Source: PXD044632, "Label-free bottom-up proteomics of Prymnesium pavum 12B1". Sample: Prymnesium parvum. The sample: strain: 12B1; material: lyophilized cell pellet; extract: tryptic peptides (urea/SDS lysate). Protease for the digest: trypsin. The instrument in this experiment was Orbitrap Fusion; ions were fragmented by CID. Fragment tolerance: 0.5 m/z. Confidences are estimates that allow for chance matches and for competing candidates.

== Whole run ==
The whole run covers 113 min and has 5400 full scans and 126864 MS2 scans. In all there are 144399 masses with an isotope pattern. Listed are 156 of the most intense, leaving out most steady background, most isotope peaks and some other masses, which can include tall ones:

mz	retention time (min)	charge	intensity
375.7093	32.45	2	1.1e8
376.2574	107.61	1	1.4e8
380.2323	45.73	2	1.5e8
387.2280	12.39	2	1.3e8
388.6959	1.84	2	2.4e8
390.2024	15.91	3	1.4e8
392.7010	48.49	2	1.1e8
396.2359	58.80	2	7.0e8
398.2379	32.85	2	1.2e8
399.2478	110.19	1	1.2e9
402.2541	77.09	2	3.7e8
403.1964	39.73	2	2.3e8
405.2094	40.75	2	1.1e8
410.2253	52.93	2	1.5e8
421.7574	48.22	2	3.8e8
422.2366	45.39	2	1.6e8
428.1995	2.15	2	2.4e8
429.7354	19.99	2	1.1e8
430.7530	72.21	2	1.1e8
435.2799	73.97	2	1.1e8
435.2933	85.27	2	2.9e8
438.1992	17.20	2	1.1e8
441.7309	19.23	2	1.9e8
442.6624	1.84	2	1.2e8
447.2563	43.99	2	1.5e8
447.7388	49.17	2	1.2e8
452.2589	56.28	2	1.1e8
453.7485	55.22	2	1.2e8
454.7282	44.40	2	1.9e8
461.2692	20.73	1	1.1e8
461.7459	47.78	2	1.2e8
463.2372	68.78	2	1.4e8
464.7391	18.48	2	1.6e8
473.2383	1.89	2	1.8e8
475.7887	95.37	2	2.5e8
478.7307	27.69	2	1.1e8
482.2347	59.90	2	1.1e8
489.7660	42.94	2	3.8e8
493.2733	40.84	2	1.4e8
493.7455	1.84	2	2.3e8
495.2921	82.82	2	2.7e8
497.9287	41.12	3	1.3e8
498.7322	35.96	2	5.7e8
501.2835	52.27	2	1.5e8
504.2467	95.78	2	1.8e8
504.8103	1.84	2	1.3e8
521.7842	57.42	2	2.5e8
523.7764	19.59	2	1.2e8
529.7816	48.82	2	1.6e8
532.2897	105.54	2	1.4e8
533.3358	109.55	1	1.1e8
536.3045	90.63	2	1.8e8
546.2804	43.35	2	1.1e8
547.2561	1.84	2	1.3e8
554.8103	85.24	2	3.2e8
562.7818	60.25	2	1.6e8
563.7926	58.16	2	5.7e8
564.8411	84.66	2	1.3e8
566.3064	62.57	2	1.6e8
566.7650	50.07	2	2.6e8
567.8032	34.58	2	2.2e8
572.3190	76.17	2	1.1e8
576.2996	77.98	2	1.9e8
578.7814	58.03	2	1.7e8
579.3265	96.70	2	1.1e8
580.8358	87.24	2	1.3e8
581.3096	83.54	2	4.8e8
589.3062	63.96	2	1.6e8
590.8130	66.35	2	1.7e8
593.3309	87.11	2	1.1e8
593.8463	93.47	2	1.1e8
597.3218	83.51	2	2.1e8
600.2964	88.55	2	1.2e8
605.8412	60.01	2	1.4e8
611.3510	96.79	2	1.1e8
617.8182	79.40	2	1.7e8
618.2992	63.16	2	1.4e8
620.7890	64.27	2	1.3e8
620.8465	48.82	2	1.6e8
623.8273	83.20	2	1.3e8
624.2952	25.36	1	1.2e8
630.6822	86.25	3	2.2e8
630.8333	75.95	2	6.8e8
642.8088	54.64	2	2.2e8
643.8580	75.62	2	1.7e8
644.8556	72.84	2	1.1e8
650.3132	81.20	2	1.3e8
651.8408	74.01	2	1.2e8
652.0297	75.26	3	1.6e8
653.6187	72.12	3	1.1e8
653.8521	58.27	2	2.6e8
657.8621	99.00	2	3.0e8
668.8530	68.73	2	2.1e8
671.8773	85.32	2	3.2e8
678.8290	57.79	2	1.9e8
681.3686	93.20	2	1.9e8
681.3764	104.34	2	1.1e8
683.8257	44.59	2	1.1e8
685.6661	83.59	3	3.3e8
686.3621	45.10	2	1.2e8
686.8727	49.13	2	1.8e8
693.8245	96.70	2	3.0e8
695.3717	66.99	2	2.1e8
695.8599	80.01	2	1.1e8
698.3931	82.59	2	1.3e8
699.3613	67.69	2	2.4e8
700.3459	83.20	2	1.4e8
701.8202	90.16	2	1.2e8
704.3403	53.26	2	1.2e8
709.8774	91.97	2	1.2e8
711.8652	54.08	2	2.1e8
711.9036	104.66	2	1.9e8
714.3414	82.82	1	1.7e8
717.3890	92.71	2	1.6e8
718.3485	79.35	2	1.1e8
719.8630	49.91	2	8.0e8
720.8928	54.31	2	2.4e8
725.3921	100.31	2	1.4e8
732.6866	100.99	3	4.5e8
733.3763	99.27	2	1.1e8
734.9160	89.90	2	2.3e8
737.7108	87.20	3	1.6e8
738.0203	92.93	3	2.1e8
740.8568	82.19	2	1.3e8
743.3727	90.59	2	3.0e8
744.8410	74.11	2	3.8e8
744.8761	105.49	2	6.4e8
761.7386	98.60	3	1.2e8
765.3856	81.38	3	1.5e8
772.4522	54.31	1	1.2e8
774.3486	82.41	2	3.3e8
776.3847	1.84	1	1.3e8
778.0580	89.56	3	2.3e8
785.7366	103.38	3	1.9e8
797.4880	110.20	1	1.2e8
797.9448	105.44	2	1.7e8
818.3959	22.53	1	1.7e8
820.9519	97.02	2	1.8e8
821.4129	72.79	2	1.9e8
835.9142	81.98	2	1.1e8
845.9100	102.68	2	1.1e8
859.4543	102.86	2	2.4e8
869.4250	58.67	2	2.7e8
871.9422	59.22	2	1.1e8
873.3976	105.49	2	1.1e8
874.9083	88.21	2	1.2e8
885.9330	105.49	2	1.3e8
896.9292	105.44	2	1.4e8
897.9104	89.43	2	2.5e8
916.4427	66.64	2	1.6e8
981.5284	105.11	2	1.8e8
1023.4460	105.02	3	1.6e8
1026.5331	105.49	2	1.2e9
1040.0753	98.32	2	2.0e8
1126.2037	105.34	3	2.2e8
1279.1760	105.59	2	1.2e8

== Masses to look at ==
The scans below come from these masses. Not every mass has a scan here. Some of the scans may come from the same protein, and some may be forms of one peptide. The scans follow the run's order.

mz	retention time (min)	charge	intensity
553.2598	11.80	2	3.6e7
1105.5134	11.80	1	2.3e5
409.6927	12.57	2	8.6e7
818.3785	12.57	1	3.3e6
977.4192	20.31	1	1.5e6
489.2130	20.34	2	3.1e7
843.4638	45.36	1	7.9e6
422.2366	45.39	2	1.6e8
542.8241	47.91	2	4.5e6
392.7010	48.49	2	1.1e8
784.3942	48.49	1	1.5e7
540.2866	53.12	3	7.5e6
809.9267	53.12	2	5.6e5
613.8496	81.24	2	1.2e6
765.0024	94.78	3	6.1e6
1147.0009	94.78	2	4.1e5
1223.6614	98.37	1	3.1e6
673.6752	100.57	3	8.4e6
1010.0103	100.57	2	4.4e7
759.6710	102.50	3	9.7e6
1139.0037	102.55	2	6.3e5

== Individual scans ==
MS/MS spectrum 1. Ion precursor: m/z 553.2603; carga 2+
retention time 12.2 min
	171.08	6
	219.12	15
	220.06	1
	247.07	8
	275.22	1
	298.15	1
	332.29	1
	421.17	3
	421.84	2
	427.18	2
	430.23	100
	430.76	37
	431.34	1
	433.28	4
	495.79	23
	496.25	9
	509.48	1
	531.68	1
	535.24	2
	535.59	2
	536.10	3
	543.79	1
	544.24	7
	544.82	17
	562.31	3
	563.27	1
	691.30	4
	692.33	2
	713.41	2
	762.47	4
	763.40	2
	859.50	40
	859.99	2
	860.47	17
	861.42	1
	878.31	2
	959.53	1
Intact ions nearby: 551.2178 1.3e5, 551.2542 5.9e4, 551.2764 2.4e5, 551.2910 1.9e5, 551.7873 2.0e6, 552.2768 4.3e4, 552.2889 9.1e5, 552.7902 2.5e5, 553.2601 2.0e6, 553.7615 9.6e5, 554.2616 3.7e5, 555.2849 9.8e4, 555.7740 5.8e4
Candidate: DMPAEETGKK [99%]
Interpreted peaks:
430.23  y8++
859.50  y8
495.79  y9++
219.12  a2
247.07  b2
762.47  y7
691.30  y6
433.28  y4
421.17  y8-H2O++
562.31  y5
692.33  y6 M+1
763.40  y7 M+1
275.22  y2
563.27  y5 M+1

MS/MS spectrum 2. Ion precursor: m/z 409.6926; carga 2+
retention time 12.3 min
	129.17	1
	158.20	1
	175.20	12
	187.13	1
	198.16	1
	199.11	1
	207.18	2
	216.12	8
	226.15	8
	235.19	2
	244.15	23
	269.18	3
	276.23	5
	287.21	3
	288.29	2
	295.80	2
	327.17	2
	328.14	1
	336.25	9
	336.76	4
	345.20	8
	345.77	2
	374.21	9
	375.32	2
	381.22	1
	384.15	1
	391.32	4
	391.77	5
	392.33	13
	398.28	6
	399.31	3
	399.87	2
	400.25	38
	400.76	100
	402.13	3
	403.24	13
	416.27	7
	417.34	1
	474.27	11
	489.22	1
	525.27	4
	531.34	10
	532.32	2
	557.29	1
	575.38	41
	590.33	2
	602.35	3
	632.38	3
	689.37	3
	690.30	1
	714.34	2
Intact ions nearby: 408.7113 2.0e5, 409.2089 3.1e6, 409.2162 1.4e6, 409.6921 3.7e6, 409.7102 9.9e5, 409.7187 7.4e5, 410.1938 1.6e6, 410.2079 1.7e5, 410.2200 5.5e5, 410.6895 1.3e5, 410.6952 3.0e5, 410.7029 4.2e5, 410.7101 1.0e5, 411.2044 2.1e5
Candidate: NETAPMR [85%]
Interpreted peaks:
400.76  precursor-H2O++
575.38  y5
244.15  b2
403.24  y3
175.20  y1
474.27  y4
345.20  b3
226.15  b2-H2O
216.12  a2
416.27  b4
398.28  b4-H2O
327.17  b3-H2O
417.34  b4 M+1

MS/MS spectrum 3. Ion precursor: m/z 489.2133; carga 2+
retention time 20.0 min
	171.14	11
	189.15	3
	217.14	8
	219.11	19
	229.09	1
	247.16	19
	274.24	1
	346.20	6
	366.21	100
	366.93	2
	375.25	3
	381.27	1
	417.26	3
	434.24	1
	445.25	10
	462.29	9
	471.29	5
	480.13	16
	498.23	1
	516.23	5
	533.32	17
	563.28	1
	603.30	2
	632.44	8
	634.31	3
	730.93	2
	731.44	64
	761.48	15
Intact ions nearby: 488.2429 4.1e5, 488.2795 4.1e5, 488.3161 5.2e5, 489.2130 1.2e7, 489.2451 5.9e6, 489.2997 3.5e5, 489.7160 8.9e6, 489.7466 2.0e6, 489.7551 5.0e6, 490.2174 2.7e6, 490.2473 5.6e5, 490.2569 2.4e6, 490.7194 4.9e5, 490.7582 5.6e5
Against scan 1, the neutral mass is about 128.09 Da lighter. The peaks in common include scan 1's b2. Moved by the same mass, divided by the ion's charge: that scan's y7 to 634.31 (y6 here), y8 to 731.44 (y7 here), y8++ to 366.21 (y7++ here).
Candidate: DMPAEETGK [99%]
Interpreted peaks:
366.21  y7++
731.44  y7
247.16  b2
219.11  a2
480.13  precursor-H2O++
516.23  a5
634.31  y6
417.26  y4-NH3
229.09  b2-H2O

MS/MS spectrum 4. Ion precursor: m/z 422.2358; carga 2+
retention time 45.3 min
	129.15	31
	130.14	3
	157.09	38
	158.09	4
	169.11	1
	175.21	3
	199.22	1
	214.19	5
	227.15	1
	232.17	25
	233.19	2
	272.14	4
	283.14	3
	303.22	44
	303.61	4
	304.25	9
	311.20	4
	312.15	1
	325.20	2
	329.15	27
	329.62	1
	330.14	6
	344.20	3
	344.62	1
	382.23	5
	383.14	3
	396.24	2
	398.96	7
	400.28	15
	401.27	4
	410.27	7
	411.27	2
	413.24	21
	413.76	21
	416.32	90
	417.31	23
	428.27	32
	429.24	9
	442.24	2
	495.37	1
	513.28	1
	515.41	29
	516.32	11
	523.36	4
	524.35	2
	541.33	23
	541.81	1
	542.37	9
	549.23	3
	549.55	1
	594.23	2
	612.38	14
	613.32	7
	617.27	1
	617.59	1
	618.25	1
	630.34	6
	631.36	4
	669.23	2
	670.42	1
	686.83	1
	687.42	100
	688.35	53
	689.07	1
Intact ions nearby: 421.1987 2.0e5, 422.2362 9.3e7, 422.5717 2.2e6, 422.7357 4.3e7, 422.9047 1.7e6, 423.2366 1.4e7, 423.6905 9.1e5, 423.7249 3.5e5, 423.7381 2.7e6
Candidate: GVGDVIAGR [99%]
Interpreted peaks:
687.42  y7
416.32  y4
688.35  y7 M+1
303.22  y3
157.09  b2
428.27  b5
129.15  a2
515.41  y5
329.15  b4
232.17  y2
541.33  b6
417.31  y4 M+1
413.24  precursor-H2O++
400.28  a5
612.38  b7
516.32  y5 M+1
429.24  b5 M+1
410.27  b5-H2O
630.34  y6
523.36  b6-H2O
311.20  b4-H2O
344.20  y7++
175.21  y1
411.27  b5-H2O M+1

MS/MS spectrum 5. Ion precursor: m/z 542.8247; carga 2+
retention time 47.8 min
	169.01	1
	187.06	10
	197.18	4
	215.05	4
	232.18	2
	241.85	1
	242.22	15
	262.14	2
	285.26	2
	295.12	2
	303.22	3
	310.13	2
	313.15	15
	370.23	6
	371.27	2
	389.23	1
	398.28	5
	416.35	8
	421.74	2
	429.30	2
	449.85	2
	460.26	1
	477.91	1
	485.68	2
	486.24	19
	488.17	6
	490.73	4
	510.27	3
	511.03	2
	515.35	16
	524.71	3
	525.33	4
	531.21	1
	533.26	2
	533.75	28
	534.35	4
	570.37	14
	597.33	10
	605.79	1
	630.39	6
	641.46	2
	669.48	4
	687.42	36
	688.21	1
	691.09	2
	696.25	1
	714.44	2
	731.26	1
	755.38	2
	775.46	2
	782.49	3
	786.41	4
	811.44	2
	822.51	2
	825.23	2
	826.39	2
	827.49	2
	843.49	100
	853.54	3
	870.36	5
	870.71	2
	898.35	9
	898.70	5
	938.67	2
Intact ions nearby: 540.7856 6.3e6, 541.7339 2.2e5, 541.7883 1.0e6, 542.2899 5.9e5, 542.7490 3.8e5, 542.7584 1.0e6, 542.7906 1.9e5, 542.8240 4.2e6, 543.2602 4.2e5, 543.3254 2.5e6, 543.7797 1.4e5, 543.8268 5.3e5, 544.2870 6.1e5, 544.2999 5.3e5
Compared with scan 4, the neutral mass is about 241.18 Da heavier. The peaks in common include that scan's y2, y3, y4, y5, y6 and y7. Moved by the same mass: that scan's b4 to 570.37 (b6 here), b6 to 782.49 (b8 here), b7 to 853.54 (b9 here).
Candidate: IKGVGDVIAGR [99%]
Interpreted peaks:
843.49  y9
687.42  y7
533.75  precursor-H2O++
486.24  y10++
515.35  y5
242.22  b2
570.37  b6
416.35  y4
630.39  y6
370.23  a4
215.05  y2-NH3
786.41  y8
782.49  b8
303.22  y3
853.54  b9
232.18  y2

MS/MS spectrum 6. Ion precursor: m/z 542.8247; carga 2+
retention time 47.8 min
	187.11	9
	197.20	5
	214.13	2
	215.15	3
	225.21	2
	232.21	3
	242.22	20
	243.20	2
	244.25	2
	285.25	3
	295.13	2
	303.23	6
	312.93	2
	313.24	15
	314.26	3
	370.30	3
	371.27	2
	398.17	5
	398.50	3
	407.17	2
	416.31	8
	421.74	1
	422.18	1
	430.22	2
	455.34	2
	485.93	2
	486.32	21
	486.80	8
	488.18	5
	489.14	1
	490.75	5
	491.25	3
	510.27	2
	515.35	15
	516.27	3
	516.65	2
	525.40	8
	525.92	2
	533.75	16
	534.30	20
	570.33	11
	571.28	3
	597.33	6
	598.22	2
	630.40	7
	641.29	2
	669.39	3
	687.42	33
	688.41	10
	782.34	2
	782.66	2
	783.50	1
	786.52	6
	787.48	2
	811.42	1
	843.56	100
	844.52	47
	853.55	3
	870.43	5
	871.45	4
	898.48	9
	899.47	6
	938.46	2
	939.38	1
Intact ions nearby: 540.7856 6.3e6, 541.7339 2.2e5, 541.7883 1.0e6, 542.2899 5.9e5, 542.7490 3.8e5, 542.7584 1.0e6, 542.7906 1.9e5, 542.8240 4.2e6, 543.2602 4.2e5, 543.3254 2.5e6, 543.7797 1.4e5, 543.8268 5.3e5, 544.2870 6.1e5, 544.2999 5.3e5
Same precursor as scan 5 and at about the same time. Recurring here: that scan's y3, y4, y5, y6, y7, y8, y9 and y10++.
Candidate: IKGVGDVIAGR [99%]
Interpreted peaks:
843.56  y9
844.52  y9 M+1
687.42  y7
486.32  y10++
242.22  b2
533.75  precursor-H2O++
515.35  y5
570.33  b6
688.41  y7 M+1
416.31  y4
630.40  y6
786.52  y8
303.23  y3
370.30  a4
232.21  y2
215.15  y2-NH3
285.25  y3-H2O
516.27  y5 M+1
571.28  b6 M+1
853.55  b9
787.48  y8 M+1
455.34  b5

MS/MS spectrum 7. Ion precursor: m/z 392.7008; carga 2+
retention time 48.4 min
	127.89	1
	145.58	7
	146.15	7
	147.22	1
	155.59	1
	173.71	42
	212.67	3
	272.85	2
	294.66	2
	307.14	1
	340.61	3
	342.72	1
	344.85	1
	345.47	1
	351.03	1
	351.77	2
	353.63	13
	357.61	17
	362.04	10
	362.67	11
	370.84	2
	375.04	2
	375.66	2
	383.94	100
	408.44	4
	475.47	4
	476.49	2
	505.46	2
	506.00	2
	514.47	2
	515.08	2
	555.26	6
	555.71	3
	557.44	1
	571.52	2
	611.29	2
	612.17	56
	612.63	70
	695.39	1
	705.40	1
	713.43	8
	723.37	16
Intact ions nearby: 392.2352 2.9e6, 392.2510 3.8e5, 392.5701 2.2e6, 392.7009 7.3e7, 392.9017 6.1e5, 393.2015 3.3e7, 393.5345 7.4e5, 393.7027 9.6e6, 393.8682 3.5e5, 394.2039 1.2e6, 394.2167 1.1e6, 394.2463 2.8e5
Candidate: ATGFNFK [99%]
Interpreted peaks:
383.94  precursor-H2O++
612.63  y5
357.61  y6++
713.43  y6
408.44  y3

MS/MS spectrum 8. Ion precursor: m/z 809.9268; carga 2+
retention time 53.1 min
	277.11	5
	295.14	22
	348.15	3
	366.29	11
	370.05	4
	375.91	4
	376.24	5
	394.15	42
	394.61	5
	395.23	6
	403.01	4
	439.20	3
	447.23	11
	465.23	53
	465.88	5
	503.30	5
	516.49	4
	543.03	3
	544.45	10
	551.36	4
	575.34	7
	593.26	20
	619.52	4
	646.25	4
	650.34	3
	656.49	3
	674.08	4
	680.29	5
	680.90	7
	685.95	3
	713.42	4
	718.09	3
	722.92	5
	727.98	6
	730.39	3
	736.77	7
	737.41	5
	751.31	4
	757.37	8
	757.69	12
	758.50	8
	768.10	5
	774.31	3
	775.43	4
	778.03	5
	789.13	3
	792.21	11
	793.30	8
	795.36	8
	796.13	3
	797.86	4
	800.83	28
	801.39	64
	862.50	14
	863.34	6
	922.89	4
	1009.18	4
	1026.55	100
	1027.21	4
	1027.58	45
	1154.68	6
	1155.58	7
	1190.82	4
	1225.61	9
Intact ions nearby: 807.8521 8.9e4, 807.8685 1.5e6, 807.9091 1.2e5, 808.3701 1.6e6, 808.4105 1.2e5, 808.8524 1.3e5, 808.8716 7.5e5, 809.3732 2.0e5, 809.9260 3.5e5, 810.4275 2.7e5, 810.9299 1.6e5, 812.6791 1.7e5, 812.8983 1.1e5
Candidate: (+27.99)-HEVAKPGDNVGLNIK [85%]
Interpreted peaks:
1026.55  y10
801.39  precursor-H2O++
465.23  b4
394.15  b3
295.14  b2
593.26  b5
862.50  b8
757.69  y7
447.23  b4-H2O
366.29  a3
544.45  y5
1225.61  y12
575.34  b5-H2O
863.34  b8 M+1
1154.68  y11
376.24  b3-H2O
277.11  b2-H2O
730.39  b7-NH3

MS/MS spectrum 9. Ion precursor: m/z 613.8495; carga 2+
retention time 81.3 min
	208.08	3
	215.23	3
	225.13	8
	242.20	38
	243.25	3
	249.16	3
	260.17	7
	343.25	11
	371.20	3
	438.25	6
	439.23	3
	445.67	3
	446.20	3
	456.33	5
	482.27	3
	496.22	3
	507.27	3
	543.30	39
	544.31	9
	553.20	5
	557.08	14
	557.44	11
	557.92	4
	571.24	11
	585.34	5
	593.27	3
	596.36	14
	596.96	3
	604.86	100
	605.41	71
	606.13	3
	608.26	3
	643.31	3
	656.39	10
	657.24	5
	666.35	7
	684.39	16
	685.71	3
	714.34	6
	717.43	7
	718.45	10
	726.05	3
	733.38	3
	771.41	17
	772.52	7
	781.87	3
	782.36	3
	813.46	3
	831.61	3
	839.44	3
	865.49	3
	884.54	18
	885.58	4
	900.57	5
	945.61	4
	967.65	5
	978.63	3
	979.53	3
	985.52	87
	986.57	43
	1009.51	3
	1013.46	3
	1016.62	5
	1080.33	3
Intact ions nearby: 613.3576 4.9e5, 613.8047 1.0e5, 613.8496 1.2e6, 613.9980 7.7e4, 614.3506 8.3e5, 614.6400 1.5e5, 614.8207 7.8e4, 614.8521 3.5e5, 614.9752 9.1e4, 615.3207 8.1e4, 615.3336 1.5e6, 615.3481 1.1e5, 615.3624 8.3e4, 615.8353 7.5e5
Candidate: IQTLDIPGEIK [99%]
Interpreted peaks:
604.86  precursor-H2O++
985.52  y9
986.57  y9 M+1
543.30  y5
242.20  b2 or y2-H2O
884.54  y8
771.41  y7
684.39  b6
571.24  b5
343.25  b3
557.44  y10++
656.39  y6
544.31  y5 M+1
225.13  b2-NH3
772.52  y7 M+1
666.35  b6-H2O
260.17  y2
438.25  b4-H2O
456.33  b4
657.24  y6 M+1
553.20  b5-H2O
885.58  y8 M+1
446.20  y4
371.20  y3-H2O

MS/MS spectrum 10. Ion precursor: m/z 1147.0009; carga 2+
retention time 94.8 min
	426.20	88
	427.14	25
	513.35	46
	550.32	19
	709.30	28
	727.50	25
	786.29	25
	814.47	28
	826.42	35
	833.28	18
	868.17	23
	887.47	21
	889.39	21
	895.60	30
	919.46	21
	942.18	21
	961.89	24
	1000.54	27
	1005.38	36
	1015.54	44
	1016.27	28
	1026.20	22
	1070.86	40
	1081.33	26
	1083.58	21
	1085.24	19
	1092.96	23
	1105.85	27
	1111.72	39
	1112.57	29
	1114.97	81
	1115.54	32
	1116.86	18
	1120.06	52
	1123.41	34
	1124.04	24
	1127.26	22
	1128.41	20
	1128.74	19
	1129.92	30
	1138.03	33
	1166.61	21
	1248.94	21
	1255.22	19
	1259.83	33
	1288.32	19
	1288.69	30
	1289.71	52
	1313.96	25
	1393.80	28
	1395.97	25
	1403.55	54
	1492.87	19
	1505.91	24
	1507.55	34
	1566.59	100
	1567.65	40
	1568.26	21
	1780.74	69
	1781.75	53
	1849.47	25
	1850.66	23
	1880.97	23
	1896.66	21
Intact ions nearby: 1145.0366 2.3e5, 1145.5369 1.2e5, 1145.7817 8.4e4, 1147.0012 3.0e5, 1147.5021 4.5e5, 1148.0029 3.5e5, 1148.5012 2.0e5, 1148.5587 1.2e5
Candidate: M(+15.99)HIDTLYDC(+57.02)LNDLC(+57.02)SPPGR [98%]
Interpreted peaks:
1566.59  y13
426.20  y4
1780.74  y15
1403.55  y12
1781.75  y15 M+1
513.35  y5
1015.54  y9
1567.65  y13 M+1
1005.38  b8
1507.55  b12
1138.03  precursor-H2O++
1288.69  y11
709.30  b6-H2O
427.14  y4 M+1
786.29  y7

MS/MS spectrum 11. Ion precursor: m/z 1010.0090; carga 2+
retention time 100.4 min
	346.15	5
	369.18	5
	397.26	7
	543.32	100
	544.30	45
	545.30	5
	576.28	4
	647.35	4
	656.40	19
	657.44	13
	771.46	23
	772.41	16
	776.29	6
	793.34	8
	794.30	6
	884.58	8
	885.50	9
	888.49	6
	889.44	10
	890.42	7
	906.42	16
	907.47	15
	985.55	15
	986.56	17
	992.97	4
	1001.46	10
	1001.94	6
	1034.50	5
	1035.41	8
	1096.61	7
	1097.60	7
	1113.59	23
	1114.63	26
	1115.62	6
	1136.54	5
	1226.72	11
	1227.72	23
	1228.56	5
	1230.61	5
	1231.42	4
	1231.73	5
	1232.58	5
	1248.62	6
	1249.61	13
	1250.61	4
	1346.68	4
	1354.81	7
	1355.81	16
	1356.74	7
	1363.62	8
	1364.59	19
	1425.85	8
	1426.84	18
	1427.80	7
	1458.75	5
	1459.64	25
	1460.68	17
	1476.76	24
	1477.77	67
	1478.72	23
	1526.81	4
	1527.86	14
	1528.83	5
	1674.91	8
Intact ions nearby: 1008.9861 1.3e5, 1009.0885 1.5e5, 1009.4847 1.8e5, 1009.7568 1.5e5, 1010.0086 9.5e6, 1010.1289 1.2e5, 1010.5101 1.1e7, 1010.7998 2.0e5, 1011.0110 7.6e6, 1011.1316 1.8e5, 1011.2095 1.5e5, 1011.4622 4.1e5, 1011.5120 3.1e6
Relative to scan 9, this peptide measures about 792.32 Da heavier. The peaks in common include scan 9's y5, y6, y7, y8 and y9. Moved by the same mass: that scan's b4 to 1248.62 (b11 here), b5 to 1363.62 (b12 here), b6 to 1476.76 (b13 here).
Candidate: C(+57.02)GQFTAQIQTLDIPGEIK [99%]
Interpreted peaks:
543.32  y5
544.30  y5 M+1
1459.64  b13-NH3
1476.76  b13
1113.59  y10
771.46  y7
656.40  y6
1460.68  b13-NH3 M+1
906.42  b8
985.55  y9
1226.72  y11
889.44  b8-NH3
793.34  b7
1425.85  y13
1363.62  b12
884.58  y8
1354.81  y12
1096.61  y10-NH3
890.42  b8-NH3 M+1
888.49  b8-H2O
776.29  b7-NH3
1248.62  b11
1458.75  b13-H2O
346.15  b3
1230.61  b11-H2O
1034.50  b9
647.35  b6-H2O
1231.42  b11-H2O M+1
576.28  b5-H2O
1346.68  b12-NH3
1526.81  y14

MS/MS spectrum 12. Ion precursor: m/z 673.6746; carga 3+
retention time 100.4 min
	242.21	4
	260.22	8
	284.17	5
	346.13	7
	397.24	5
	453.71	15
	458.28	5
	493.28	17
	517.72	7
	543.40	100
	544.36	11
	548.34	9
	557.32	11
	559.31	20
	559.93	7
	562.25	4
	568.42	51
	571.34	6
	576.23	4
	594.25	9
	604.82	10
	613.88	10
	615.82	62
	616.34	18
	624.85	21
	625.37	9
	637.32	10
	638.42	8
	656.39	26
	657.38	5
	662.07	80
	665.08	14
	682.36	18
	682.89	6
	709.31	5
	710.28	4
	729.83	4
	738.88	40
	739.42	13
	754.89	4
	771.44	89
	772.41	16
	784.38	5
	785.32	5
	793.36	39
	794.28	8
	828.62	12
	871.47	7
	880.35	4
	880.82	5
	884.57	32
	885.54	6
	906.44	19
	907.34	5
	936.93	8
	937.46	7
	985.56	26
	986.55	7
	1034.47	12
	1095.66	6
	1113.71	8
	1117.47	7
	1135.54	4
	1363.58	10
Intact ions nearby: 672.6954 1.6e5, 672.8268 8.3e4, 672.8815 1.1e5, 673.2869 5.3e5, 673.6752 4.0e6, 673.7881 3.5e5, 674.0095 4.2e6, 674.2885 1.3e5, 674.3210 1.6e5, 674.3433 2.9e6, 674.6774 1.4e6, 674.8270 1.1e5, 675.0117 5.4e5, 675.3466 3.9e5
Same neutral mass as scan 11, in a different charge state and at about the same time. The peaks in common include that scan's b9, b12, y5, y6, y7, y8, y9 and y10.
Candidate: C(+57.02)GQFTAQIQTLDIPGEIK [99%]
Interpreted peaks:
543.40  y5
771.44  y7
615.82  b11-H2O++
568.42  b10++
738.88  b13++
793.36  b7
884.57  y8
985.56  y9
656.39  y6
624.85  b11++
559.31  b10-H2O++
906.44  b8
682.36  b12++
493.28  b4 or y9++
772.41  y7 M+1
453.71  b8++
828.62  y15-H2O++
1034.47  b9
557.32  y10++
544.36  y5 M+1
637.32  a6
613.88  y11++
604.82  y11-H2O++
1363.58  b12
548.34  y10-H2O++
594.25  b5
1113.71  y10
794.28  b7 M+1
936.93  b17++
260.22  y2
517.72  b9++
871.47  b16-H2O++
1117.47  b10-H2O
346.13  b3
986.55  y9 M+1
885.54  y8 M+1
1095.66  y10-H2O
907.34  b8 M+1
657.38  y6 M+1
880.35  b16++
242.21  y2-H2O
1135.54  b10
729.83  b13-H2O++
576.23  b5-H2O
754.89  y14-H2O++

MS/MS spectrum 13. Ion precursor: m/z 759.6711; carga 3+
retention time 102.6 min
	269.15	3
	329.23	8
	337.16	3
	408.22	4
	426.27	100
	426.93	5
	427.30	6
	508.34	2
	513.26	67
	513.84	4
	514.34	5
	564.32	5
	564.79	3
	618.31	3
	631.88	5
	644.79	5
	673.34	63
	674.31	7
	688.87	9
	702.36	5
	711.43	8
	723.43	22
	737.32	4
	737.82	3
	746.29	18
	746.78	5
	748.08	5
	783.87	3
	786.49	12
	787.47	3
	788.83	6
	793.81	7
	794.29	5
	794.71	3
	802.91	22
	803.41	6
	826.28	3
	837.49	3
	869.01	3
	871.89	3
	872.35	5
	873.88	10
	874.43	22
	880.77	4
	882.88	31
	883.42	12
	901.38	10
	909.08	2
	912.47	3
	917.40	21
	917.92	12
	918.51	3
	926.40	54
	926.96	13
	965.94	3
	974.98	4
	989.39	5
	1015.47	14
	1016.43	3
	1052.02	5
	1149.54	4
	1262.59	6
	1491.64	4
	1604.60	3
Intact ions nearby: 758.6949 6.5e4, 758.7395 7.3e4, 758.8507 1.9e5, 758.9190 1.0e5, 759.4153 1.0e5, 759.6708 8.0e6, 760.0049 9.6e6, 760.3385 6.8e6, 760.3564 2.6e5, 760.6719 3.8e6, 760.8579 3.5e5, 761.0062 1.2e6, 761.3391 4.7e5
Against scan 10, the neutral mass is about 16.00 Da lighter. The peaks in common include that scan's y4, y5, y7 and y9. Shifted by that mass: scan 10's b8 to 989.39, b12 to 1491.64.
Candidate: MHIDTLYDC(+57.02)LNDLC(+57.02)SPPGR [99%]
Interpreted peaks:
426.27  y4
513.26  y5
673.34  y6
926.40  b15++
882.88  b14++
874.43  b7
802.91  b13++
917.40  b15-H2O++
746.29  b12++
1015.47  y9
786.49  y7
901.38  y8
873.88  b14-H2O++
688.87  b11++
329.23  y3
711.43  b6
674.31  y6 M+1
1262.59  b10
1052.02  b18++
631.88  b10++
702.36  y12++
644.79  y11++
989.39  b8
1149.54  b9
1491.64  b12
974.98  b16++
408.22  y4-H2O
737.32  b12-H2O++
965.94  b16-H2O++
564.79  y10++
787.47  y7 M+1
337.16  y6++
1604.60  b13
1016.43  y9 M+1
783.87  y13++
269.15  b2
508.34  y9++

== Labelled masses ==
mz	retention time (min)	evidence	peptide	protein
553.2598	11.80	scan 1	DMPAEETGKK	Tr-type G domain-containing protein (A0AB34JRC3)
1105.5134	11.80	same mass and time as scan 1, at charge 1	DMPAEETGKK	Tr-type G domain-containing protein (A0AB34JRC3)
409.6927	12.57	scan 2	NETAPMR	Tr-type G domain-containing protein (A0AB34JRC3)
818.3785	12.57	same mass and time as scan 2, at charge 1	NETAPMR	Tr-type G domain-containing protein (A0AB34JRC3)
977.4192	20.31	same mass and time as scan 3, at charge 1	DMPAEETGK	Tr-type G domain-containing protein (A0AB34JRC3)
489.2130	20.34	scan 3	DMPAEETGK	Tr-type G domain-containing protein (A0AB34JRC3)
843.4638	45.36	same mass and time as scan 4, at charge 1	GVGDVIAGR	Tr-type G domain-containing protein (A0AB34JRC3)
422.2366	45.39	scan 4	GVGDVIAGR	Tr-type G domain-containing protein (A0AB34JRC3)
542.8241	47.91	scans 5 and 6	IKGVGDVIAGR	Tr-type G domain-containing protein (A0AB34JRC3)
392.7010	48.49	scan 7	ATGFNFK	Tr-type G domain-containing protein (A0AB34JRC3)
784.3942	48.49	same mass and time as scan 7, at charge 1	ATGFNFK	Tr-type G domain-containing protein (A0AB34JRC3)
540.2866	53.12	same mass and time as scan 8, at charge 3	(+27.99)-HEVAKPGDNVGLNIK	Tr-type G domain-containing protein (A0AB34JRC3)
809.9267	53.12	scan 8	(+27.99)-HEVAKPGDNVGLNIK	Tr-type G domain-containing protein (A0AB34JRC3)
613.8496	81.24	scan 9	IQTLDIPGEIK	Tr-type G domain-containing protein (A0AB34JRC3)
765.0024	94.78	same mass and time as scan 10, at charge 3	M(+15.99)HIDTLYDC(+57.02)LNDLC(+57.02)SPPGR	Tr-type G domain-containing protein (A0AB34JRC3)
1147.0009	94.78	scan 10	M(+15.99)HIDTLYDC(+57.02)LNDLC(+57.02)SPPGR	Tr-type G domain-containing protein (A0AB34JRC3)
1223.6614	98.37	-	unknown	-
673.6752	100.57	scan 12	C(+57.02)GQFTAQIQTLDIPGEIK	Tr-type G domain-containing protein (A0AB34JRC3)
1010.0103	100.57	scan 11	C(+57.02)GQFTAQIQTLDIPGEIK	Tr-type G domain-containing protein (A0AB34JRC3)
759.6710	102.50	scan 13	MHIDTLYDC(+57.02)LNDLC(+57.02)SPPGR	Tr-type G domain-containing protein (A0AB34JRC3)
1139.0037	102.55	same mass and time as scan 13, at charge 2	MHIDTLYDC(+57.02)LNDLC(+57.02)SPPGR	Tr-type G domain-containing protein (A0AB34JRC3)

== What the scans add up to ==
- Scans 1, 2, 3, 4, 5, 6, 7, 8, 9, 10, 11, 12 and 13: 10 peptides of Tr-type G domain-containing protein (AB1Y20_019518, A0AB34JRC3). These scans cover residues 237-262, 271-281, 319-333, 358-375, 393-399 and 467-476 of its 478 residues.